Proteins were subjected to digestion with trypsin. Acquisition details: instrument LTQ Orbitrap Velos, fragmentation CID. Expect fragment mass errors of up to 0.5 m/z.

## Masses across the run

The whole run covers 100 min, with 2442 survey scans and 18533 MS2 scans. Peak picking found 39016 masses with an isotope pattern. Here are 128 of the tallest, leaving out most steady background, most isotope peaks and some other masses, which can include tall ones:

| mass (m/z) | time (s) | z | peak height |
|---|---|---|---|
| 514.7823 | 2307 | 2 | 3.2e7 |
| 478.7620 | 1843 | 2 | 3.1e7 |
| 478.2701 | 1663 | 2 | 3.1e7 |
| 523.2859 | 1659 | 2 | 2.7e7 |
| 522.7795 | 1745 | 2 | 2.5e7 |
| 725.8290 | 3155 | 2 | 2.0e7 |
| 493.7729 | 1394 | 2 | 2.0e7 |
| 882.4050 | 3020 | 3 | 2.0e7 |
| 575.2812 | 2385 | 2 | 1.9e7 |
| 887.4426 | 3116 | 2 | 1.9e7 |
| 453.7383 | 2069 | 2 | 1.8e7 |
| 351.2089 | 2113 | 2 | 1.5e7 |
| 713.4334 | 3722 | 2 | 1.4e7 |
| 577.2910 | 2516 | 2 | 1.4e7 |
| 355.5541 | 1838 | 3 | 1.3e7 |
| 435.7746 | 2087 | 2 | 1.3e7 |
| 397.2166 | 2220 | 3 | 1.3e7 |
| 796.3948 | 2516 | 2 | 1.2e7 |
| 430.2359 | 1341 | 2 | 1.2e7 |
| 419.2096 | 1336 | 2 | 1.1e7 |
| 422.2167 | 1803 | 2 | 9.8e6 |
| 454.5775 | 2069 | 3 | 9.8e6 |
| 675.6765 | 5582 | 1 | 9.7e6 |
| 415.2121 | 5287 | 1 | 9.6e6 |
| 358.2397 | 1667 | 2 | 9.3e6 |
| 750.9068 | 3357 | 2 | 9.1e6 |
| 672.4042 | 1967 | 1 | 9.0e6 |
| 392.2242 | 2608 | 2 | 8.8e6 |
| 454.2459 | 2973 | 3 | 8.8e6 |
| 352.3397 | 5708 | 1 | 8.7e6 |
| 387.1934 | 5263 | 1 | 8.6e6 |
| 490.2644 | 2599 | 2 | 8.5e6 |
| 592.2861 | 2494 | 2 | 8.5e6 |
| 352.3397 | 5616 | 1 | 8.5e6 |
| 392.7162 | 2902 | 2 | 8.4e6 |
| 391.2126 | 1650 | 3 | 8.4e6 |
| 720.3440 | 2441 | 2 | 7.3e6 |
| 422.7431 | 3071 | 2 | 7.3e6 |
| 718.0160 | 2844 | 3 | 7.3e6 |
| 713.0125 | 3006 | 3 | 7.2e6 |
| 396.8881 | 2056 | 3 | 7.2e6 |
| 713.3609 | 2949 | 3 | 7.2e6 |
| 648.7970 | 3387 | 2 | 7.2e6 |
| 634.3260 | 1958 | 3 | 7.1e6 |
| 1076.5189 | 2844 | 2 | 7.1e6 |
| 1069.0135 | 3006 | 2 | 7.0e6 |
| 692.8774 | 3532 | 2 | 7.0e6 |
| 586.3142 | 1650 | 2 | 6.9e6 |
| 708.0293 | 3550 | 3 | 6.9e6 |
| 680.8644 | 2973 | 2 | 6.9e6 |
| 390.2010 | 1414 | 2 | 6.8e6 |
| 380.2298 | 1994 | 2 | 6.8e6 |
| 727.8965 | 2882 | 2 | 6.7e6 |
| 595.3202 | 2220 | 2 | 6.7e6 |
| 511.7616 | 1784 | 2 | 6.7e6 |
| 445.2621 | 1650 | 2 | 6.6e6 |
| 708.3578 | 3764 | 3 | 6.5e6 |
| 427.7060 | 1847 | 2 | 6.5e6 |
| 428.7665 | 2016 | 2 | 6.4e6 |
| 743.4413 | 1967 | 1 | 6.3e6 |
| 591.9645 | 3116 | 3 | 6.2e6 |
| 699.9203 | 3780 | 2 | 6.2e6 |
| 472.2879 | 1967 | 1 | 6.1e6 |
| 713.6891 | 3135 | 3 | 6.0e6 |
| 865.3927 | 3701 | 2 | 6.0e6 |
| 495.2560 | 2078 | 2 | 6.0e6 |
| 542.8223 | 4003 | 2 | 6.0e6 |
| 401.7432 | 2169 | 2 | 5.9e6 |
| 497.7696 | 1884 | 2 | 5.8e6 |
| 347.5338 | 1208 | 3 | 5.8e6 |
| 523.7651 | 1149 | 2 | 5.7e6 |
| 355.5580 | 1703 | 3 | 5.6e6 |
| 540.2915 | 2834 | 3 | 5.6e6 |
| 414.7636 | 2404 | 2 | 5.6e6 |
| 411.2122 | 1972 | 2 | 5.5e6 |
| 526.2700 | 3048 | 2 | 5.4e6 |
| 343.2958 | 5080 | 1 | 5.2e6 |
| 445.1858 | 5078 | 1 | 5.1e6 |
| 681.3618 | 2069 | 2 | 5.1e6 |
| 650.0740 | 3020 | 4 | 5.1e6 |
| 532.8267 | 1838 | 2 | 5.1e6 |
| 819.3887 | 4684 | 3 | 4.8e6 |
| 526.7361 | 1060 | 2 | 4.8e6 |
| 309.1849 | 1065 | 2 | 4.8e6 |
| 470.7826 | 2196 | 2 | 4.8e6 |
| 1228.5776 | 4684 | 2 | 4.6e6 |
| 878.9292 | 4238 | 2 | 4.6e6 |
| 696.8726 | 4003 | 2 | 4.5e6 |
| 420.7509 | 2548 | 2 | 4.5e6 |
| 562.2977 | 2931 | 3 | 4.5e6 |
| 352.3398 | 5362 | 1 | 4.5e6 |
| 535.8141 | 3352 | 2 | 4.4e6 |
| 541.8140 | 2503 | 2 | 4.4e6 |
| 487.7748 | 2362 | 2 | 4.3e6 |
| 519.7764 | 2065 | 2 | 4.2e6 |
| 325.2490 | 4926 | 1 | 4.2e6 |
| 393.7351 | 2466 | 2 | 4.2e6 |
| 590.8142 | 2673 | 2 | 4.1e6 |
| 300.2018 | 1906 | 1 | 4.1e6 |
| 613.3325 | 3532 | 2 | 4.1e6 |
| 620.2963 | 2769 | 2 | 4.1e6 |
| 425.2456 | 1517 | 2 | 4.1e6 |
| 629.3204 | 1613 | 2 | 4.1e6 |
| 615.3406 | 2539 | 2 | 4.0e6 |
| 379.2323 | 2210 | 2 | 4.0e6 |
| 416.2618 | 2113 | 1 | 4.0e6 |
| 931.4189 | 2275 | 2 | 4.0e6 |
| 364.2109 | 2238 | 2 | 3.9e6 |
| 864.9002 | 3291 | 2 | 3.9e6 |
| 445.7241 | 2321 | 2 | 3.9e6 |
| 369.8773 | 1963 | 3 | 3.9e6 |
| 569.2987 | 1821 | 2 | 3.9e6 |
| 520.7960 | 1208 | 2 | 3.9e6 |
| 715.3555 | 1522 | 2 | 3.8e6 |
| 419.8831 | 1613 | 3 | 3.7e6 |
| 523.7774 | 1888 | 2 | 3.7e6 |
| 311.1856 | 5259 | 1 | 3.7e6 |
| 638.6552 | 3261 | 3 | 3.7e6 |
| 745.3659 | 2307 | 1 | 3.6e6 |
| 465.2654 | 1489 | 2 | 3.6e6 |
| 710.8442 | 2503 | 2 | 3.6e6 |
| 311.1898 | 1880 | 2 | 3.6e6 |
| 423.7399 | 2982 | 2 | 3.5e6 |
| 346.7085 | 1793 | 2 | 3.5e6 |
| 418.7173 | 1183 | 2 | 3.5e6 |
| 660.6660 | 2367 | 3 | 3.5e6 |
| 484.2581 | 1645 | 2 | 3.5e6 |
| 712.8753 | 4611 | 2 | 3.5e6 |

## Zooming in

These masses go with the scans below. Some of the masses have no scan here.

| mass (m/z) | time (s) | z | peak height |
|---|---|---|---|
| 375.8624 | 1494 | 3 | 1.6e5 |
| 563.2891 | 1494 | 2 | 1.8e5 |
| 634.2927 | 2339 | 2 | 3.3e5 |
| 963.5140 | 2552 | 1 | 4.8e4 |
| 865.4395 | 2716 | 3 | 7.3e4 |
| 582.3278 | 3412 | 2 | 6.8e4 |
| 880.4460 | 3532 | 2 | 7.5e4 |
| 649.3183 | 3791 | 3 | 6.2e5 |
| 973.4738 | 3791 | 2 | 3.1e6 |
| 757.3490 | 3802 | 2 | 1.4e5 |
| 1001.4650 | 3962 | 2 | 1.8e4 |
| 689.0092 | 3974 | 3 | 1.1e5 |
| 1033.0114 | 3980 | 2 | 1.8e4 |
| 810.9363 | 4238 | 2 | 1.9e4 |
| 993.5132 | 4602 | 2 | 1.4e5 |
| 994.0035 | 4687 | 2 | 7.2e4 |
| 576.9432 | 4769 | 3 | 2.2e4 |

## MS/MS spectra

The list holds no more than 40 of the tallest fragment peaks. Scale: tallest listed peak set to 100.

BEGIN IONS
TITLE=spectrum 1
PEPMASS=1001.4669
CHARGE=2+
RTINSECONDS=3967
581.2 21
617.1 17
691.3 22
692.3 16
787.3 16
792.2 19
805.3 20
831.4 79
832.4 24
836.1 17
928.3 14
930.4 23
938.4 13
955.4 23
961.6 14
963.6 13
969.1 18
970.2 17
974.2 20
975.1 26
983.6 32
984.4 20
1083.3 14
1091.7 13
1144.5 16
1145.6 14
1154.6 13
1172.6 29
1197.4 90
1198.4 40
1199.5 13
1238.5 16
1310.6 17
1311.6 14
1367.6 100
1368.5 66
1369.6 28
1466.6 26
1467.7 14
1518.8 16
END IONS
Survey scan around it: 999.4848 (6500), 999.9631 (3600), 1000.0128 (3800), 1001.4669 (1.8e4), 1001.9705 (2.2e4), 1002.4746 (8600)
Possible sequences:
  GSIDYVGINQYTSYYMK (confidence 0.99)
Peaks accounted for:
1367.6,y11+
1197.4,y9+
1368.5,y11+ isotope
1198.4,y9+ isotope
1466.6,y12+
955.4,y7+
691.3,y5+
805.3,b8+
792.2,y6+
1310.6,y10+
617.1,b6-H2O+
787.3,b8-H2O+
1083.3,y8+
1467.7,y12+ isotope
1311.6,b12+
938.4,y7-NH3+

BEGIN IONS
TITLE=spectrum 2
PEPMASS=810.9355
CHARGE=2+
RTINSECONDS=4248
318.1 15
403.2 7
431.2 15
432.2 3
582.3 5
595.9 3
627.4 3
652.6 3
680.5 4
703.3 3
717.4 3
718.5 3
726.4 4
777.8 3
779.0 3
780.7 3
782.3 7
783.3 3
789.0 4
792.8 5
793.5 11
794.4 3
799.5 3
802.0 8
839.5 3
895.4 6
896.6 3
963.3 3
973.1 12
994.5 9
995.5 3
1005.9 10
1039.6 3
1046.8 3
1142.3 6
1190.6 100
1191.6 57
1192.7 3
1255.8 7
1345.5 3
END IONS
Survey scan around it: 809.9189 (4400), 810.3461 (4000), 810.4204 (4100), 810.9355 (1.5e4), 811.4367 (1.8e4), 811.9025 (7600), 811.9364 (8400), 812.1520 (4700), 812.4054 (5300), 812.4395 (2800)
Possible sequences:
  GM[+15.9949]LIPVVITVYEDR (confidence 0.45)
  GM[+15.9949]IIPVVITVYEDR (confidence 0.45)
Peaks accounted for (first sequence):
1190.6,y10+
1191.6,y10+ isotope
431.2,b4+
318.1,b3+
994.5,y8+
802.0,precursor-H2O++
782.3,y6+
403.2,a4+
895.4,y7+
582.3,y4+
726.4,b7+
839.5,b8+
783.3,y6+ isotope
595.9,y10++
995.5,y8+ isotope
432.2,b4+ isotope
627.4,b6+
1039.6,b10+
896.6,y7+ isotope

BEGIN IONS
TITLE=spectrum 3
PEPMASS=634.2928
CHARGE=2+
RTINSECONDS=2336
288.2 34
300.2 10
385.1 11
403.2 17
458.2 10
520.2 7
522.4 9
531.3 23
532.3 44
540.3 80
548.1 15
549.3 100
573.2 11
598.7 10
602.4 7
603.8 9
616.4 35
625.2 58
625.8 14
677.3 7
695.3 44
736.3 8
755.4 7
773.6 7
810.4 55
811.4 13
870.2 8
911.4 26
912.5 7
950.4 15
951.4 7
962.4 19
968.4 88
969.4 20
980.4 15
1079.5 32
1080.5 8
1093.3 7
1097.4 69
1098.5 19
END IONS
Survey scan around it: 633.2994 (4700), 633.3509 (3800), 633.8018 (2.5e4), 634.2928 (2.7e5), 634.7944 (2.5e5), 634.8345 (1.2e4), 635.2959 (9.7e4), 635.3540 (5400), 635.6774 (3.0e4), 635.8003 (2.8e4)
Possible sequences:
  AVEGTDYEDLR (confidence 0.99)
Peaks accounted for:
549.3,y9++
968.4,y8+
1097.4,y9+
625.2,precursor-H2O++
810.4,y6+
695.3,y5+
532.3,y4+
288.2,y2+
911.4,y7+
969.4,y8+ isotope
1098.5,y9+ isotope
962.4,b9-H2O+
403.2,y3+
980.4,b9+
950.4,y8-H2O+
811.4,y6+ isotope
573.2,b6+
598.7,y10++
458.2,b5+
300.2,b3+
736.3,b7+
912.5,y7+ isotope
677.3,y5-H2O+

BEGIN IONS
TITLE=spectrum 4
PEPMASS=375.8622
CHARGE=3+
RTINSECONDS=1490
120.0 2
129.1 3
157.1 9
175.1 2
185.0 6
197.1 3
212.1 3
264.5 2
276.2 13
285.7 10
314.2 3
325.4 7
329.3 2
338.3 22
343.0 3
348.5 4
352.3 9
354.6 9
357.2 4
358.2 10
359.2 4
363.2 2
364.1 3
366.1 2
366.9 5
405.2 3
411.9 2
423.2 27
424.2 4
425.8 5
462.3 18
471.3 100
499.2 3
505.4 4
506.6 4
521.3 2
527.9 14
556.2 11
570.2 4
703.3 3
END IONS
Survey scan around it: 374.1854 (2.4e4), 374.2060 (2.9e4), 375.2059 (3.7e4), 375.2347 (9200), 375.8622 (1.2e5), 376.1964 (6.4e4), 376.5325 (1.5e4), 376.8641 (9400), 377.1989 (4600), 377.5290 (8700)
Possible sequences:
  ALKDAGFM[+15.9949]TR (confidence 0.99)
Peaks accounted for:
471.3,y8++
423.2,y3+
462.3,y8-H2O++
527.9,y9++
276.2,y2+
556.2,b6+
285.7,y4++
352.3,b7++
185.0,b2+
425.8,b8++
424.2,y3+ isotope
570.2,y4+
314.2,y5++
703.3,b7+
212.1,y3++
499.2,b5+
405.2,y3-H2O+
120.0,immonium F
175.1,y1+

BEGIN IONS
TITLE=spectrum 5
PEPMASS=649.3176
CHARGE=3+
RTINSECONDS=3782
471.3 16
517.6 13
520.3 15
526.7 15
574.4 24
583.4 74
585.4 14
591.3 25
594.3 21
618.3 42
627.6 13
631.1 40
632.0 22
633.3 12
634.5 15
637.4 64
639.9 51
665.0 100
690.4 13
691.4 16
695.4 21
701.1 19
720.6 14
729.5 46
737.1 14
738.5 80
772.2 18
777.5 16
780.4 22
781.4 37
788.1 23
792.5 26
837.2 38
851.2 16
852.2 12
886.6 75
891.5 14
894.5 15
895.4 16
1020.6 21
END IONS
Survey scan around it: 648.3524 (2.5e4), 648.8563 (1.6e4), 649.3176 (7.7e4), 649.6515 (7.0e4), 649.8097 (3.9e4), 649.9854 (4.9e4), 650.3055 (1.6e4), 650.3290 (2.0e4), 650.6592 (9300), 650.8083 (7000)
Possible sequences:
  GVSQVFYLNTGDASNFAR (confidence 0.99)
Peaks accounted for:
665.0,y12++
738.5,y13++
886.6,b17++
583.4,y11++
618.3,b6+
837.2,y8+
781.4,b7+
788.1,y14++
780.4,y7+
594.3,y5+
895.4,y16++
851.2,b16++
471.3,b5+
777.5,b15++
894.5,b8+
526.7,y10++
720.6,b14++

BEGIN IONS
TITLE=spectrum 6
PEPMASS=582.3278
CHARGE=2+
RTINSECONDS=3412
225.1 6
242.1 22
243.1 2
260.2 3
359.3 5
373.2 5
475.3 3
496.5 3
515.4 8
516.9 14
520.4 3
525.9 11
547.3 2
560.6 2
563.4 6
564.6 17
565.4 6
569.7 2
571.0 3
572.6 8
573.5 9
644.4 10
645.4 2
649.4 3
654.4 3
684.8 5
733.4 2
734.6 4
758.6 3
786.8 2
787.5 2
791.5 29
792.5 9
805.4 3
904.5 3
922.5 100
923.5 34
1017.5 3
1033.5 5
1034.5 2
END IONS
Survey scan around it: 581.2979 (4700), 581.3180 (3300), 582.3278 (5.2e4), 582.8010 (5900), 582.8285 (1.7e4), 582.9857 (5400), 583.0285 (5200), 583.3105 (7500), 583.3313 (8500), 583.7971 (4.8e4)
Possible sequences:
  IQMFEGVVIK (confidence 0.99)
Peaks accounted for:
922.5,y8+
923.5,y8+ isotope
791.5,y7+
242.1,b2+
516.9,y9-H2O++
525.9,y9++
644.4,y6+
792.5,y7+ isotope
573.5,precursor-H2O++
515.4,y5+
225.1,b2-NH3+
373.2,b3+
1033.5,y9-NH3+
359.3,y3+
520.4,b4+
1017.5,b9+
649.4,b5+
805.4,b7+
260.2,y2+
1034.5,y9-NH3+ isotope
787.5,b7-H2O+
645.4,y6+ isotope

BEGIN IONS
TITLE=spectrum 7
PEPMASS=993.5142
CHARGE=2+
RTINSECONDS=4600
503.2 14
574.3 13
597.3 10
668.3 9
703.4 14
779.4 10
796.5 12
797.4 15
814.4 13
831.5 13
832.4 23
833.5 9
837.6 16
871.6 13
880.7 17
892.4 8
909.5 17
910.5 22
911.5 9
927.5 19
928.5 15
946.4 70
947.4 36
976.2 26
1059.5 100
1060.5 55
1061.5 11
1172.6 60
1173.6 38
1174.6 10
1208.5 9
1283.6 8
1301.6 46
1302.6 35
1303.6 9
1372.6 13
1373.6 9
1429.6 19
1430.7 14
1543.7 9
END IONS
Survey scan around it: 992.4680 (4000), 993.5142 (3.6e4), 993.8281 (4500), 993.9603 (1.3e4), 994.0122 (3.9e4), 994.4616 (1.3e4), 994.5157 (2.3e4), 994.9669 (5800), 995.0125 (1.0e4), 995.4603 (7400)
Possible sequences:
  LLTDNGAEILNEEAWGLK (confidence 0.99)
Peaks accounted for:
1059.5,y9+
946.4,y8+
1172.6,y10+
1060.5,y9+ isotope
1301.6,y11+
1173.6,y10+ isotope
947.4,y8+ isotope
1302.6,y11+ isotope
832.4,y7+
910.5,b9-NH3+
1429.6,y13+
927.5,b9+
909.5,b9-H2O+
880.7,y16++
797.4,b8-NH3+
703.4,y6+
1430.7,y13+ isotope
503.2,y4+
574.3,y5+
814.4,b8+ or y7-H2O+
1372.6,y12+
796.5,b8-H2O+
597.3,b6-NH3+
1543.7,y14+
1373.6,y12+ isotope
668.3,b7-NH3+
833.5,y7+ isotope
911.5,b9-NH3+ isotope
1283.6,b12+

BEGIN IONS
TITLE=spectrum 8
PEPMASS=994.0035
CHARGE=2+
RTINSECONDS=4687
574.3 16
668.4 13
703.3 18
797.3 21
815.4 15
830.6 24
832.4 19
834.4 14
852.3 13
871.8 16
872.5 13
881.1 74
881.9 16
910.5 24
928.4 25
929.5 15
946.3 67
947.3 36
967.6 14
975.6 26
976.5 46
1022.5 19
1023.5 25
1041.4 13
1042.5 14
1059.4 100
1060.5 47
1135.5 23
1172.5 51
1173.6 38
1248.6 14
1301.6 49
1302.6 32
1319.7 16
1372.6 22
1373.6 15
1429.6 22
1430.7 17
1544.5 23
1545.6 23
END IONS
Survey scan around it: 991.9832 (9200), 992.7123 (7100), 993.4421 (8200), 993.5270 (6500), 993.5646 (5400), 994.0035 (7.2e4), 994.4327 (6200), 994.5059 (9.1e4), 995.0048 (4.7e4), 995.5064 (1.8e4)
Compared with scan 7, this peptide measures about 0.98 Da heavier. Shared peaks include that scan's y7+, y8+, y9+, y10+, y11+, y12+, y13+ and y16++.
Possible sequences:
  LLTDN[+0.9840]GAEILNEEAWGLK (confidence 0.90)
Peaks accounted for:
1059.4,y9+
881.1,y16++
946.3,y8+
1172.5,y10+
1301.6,y11+
1060.5,y9+ isotope
1173.6,y10+ isotope
947.3,y8+ isotope
1302.6,y11+ isotope
1023.5,b10-H2O+
830.6,y15++
1544.5,y14+
1545.6,y14+ isotope
1372.6,y12+
1429.6,y13+
797.3,b8-H2O+
832.4,y7+
703.3,y6+
1430.7,y13+ isotope
871.8,y16-H2O++
574.3,y5+
1373.6,y12+ isotope
815.4,b8+ or y7-NH3+
1042.5,y9-NH3+
668.4,b7-H2O+
1041.4,b10+

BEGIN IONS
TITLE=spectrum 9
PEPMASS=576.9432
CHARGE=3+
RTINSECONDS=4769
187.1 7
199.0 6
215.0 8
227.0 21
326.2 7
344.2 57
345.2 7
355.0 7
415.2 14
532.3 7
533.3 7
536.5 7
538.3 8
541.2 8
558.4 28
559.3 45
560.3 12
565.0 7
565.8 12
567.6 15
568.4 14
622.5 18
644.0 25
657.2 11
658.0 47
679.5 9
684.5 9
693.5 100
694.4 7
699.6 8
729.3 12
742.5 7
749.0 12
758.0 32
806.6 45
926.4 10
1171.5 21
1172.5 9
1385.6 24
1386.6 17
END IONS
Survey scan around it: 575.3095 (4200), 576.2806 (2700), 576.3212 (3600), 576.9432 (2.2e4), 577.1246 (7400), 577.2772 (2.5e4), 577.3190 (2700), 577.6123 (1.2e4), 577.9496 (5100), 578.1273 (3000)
Possible sequences:
  DVDDLVDDIKDAAPEV (confidence 0.99)
Peaks accounted for:
693.5,b13++
344.2,y3+
658.0,b12++
806.6,b15++
758.0,y14++
1385.6,b13+
1171.5,y11+
622.5,b11++
1386.6,b13+ isotope
415.2,y4+
729.3,y7+
749.0,y14-H2O++
657.2,b6+
1172.5,y11+ isotope
684.5,b13-H2O++
541.2,b5-NH3+
215.0,b2+
187.1,a2+
565.0,b10++
326.2,y3-H2O+

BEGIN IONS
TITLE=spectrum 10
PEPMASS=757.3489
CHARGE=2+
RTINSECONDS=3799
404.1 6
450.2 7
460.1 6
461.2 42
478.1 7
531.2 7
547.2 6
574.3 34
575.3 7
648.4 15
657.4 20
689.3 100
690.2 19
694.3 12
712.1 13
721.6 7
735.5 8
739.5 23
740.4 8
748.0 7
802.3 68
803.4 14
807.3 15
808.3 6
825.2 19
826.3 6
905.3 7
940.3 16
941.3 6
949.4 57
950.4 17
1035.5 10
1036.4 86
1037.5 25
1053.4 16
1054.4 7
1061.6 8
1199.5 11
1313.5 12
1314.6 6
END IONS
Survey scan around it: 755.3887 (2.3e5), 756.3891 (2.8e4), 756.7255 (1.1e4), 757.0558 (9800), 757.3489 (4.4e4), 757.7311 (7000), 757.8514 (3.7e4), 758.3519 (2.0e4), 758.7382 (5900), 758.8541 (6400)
Possible sequences:
  AEGGYSFIDLGNDR (confidence 0.99)
Peaks accounted for:
689.3,y6+
1036.4,y9+
802.3,y7+
949.4,y8+
461.2,y4+
574.3,y5+
1037.5,y9+ isotope
657.4,y12++
690.2,y6+ isotope
825.2,b8+
950.4,y8+ isotope
940.3,b9+
1053.4,b10+
807.3,b8-H2O+
648.4,y12-H2O++
803.4,y7+ isotope
712.1,b7+
1313.5,y12+
694.3,b7-H2O+
1199.5,y10+
1035.5,b10-H2O+
450.2,a5+
478.1,b5+
575.3,y5+ isotope
1054.4,b10+ isotope
547.2,b6-H2O+
826.3,b8+ isotope
1314.6,y12+ isotope
460.1,b5-H2O+
941.3,b9+ isotope
404.1,y3+

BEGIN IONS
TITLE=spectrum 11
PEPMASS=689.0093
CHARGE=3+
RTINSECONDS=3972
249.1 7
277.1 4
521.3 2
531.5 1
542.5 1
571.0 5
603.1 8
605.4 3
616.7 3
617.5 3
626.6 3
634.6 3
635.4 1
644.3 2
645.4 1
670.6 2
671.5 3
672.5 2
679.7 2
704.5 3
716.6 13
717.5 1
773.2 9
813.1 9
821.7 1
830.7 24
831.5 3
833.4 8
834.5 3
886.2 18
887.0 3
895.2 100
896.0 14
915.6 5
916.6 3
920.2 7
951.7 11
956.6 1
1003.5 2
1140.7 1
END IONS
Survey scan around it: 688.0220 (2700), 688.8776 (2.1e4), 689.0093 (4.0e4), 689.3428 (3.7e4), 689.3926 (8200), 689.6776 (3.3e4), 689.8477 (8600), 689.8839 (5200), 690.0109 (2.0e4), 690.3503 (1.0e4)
Possible sequences:
  YLEDLYQHGIEVTDIEK (confidence 0.99)
Peaks accounted for:
895.2,y15++
830.7,y14++
886.2,y15-H2O++
716.6,y12++
951.7,y16++
773.2,y13++
833.4,y7+
249.1,a2+
571.0,y10++
277.1,b2+
704.5,y6+
834.5,y7+ isotope
605.4,y5+
1003.5,y9+
521.3,b4+
1140.7,y10+

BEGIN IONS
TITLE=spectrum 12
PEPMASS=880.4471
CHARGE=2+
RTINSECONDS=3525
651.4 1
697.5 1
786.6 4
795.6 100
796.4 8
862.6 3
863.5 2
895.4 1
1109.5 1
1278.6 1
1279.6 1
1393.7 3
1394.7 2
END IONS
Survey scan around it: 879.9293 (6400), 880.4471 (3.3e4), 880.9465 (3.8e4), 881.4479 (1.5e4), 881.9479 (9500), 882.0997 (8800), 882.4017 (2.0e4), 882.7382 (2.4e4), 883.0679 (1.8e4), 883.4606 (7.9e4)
Possible sequences:
  AVPVN[+0.9840]GLNVEDAVNYGK (confidence 0.80)
Peaks accounted for:
795.6,y15++
786.6,y15-H2O++
1279.6,b13+
895.4,y8+
1109.5,b11+
651.4,y6+

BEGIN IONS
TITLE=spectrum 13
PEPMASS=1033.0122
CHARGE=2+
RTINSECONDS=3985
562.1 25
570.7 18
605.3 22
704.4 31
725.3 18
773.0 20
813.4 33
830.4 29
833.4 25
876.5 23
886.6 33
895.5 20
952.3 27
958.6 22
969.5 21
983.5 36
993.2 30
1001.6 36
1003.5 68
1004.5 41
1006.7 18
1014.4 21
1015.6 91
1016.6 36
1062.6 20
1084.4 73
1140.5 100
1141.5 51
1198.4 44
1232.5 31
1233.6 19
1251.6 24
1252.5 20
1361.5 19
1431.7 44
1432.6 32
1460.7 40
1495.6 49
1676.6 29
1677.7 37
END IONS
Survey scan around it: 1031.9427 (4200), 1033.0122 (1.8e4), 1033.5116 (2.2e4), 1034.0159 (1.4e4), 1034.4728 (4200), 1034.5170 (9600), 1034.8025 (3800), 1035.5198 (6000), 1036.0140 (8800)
The same neutral mass as scan 11, at another charge and at about the same time. Shared peaks include that scan's y5+, y6+, y7+, y9+, y10+, y10++, y13++ and y14++.
Possible sequences:
  YLEDLYQHGIEVTDIEK (confidence 0.99)
Peaks accounted for:
1140.5,y10+
1003.5,y9+
1141.5,y10+ isotope
1431.7,y12+
1004.5,y9+ isotope
1460.7,b12+
1677.7,b14+ isotope
1432.6,y12+ isotope
704.4,y6+
1232.5,b10+
1676.6,b14+
830.4,y14++
833.4,y7+
1251.6,y11-NH3+
605.3,y5+
1252.5,y11-NH3+ isotope
773.0,y13++
1062.6,b8+
1233.6,b10+ isotope
570.7,y10++

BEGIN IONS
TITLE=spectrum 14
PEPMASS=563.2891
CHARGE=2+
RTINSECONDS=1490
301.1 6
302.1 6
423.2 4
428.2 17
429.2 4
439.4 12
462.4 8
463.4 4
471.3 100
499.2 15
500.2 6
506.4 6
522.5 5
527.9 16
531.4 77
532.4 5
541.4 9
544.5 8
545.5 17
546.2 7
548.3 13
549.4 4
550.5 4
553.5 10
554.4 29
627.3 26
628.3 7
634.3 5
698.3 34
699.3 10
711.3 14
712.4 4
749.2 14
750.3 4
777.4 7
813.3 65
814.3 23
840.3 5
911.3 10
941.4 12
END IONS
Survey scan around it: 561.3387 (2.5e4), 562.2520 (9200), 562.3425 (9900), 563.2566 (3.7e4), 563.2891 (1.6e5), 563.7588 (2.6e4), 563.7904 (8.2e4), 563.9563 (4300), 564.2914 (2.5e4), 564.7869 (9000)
Same neutral mass as scan 4, in a different charge state and at about the same time. Recurring here: scan 4's b5+, y3+, y8++ and y9++.
Possible sequences:
  ALKDAGFM[+15.9949]TR (confidence 0.99)
Peaks accounted for:
471.3,y8++
813.3,y7+
698.3,y6+
554.4,precursor-H2O++
627.3,y5+
814.3,y7+ isotope
428.2,b4+
527.9,y9++
499.2,b5+
941.4,y8+
699.3,y6+ isotope
628.3,y5+ isotope
500.2,b5+ isotope
423.2,y3+
429.2,b4+ isotope

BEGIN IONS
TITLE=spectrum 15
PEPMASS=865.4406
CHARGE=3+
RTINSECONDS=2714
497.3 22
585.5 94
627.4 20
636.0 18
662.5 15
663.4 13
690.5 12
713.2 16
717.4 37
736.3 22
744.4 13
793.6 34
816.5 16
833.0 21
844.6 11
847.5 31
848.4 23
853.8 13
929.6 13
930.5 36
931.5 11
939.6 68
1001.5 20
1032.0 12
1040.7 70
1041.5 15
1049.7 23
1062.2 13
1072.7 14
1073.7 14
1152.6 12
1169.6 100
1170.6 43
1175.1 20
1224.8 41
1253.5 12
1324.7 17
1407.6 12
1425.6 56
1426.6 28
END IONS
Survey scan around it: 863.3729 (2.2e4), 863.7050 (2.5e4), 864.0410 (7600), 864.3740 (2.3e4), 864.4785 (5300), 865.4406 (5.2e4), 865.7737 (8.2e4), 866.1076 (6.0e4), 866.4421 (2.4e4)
Possible sequences:
  VVLGQPAASDDAEATPAANVNTANAVK (confidence 0.90)
Peaks accounted for:
1169.6,y12+
585.5,y12++
1040.7,y22-H2O++
939.6,b20++
1425.6,b15+
1170.6,y12+ isotope
1224.8,b26++
717.4,y7+
930.5,y9+
1426.6,b15+ isotope
1049.7,y22++
497.3,b5+
736.3,b8+ or y15++
833.0,b18++
1175.1,b25++
1001.5,y10+
636.0,y13++
1324.7,b14+
713.2,b15++
816.5,y8+
662.5,y14-H2O++ or b14++
1073.7,b23-H2O++
1072.7,y11+
1152.6,y12-NH3+
1407.6,b15-H2O+
1253.5,b13+
931.5,y9+ isotope

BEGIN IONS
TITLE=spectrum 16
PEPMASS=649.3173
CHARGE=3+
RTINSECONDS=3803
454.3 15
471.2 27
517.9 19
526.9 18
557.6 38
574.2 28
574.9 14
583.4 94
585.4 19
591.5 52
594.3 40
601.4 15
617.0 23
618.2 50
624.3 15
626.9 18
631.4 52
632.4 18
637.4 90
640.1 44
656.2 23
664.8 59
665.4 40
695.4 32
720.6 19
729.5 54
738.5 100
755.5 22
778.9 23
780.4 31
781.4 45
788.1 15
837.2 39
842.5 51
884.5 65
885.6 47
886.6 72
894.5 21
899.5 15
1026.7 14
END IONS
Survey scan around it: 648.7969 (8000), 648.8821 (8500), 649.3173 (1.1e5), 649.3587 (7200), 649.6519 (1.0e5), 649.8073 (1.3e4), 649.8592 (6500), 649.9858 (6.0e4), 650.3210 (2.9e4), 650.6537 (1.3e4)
The same precursor as scan 5 and at about the same time. Shared peaks include scan 5's y5+, y7+, y8+, y10++, y11++, y12++, y13++ and y14++.
Possible sequences:
  GVSQVFYLNTGDASNFAR (confidence 0.99)
Peaks accounted for:
738.5,y13++
583.4,y11++
886.6,b17++
664.8,y12++
618.2,b6+
781.4,b7+
665.4,y6+
594.3,y5+
837.2,y8+
780.4,y7+
471.2,b5+
894.5,b8+
517.9,y10-H2O++
720.6,b14++
526.9,y10++
788.1,y14++
454.3,b5-NH3+

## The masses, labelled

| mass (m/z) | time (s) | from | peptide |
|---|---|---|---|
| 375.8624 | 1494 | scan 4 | ALKDAGFM[+15.9949]TR |
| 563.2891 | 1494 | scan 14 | ALKDAGFM[+15.9949]TR |
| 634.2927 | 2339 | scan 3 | AVEGTDYEDLR |
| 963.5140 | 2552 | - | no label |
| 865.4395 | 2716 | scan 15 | VVLGQPAASDDAEATPAANVNTANAVK |
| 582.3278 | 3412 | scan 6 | IQMFEGVVIK |
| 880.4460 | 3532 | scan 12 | AVPVN[+0.9840]GLNVEDAVNYGK (uncertain) |
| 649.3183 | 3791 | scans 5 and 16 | GVSQVFYLNTGDASNFAR |
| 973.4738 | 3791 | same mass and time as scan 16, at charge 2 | GVSQVFYLNTGDASNFAR |
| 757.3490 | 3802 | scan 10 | AEGGYSFIDLGNDR |
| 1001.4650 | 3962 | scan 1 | GSIDYVGINQYTSYYMK |
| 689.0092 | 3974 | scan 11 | YLEDLYQHGIEVTDIEK |
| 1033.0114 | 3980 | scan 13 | YLEDLYQHGIEVTDIEK |
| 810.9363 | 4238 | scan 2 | GM[+15.9949]LIPVVITVYEDR (I or L uncertain) |
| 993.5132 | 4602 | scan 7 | LLTDNGAEILNEEAWGLK |
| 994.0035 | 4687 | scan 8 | LLTDN[+0.9840]GAEILNEEAWGLK |
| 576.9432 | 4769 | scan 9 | DVDDLVDDIKDAAPEV |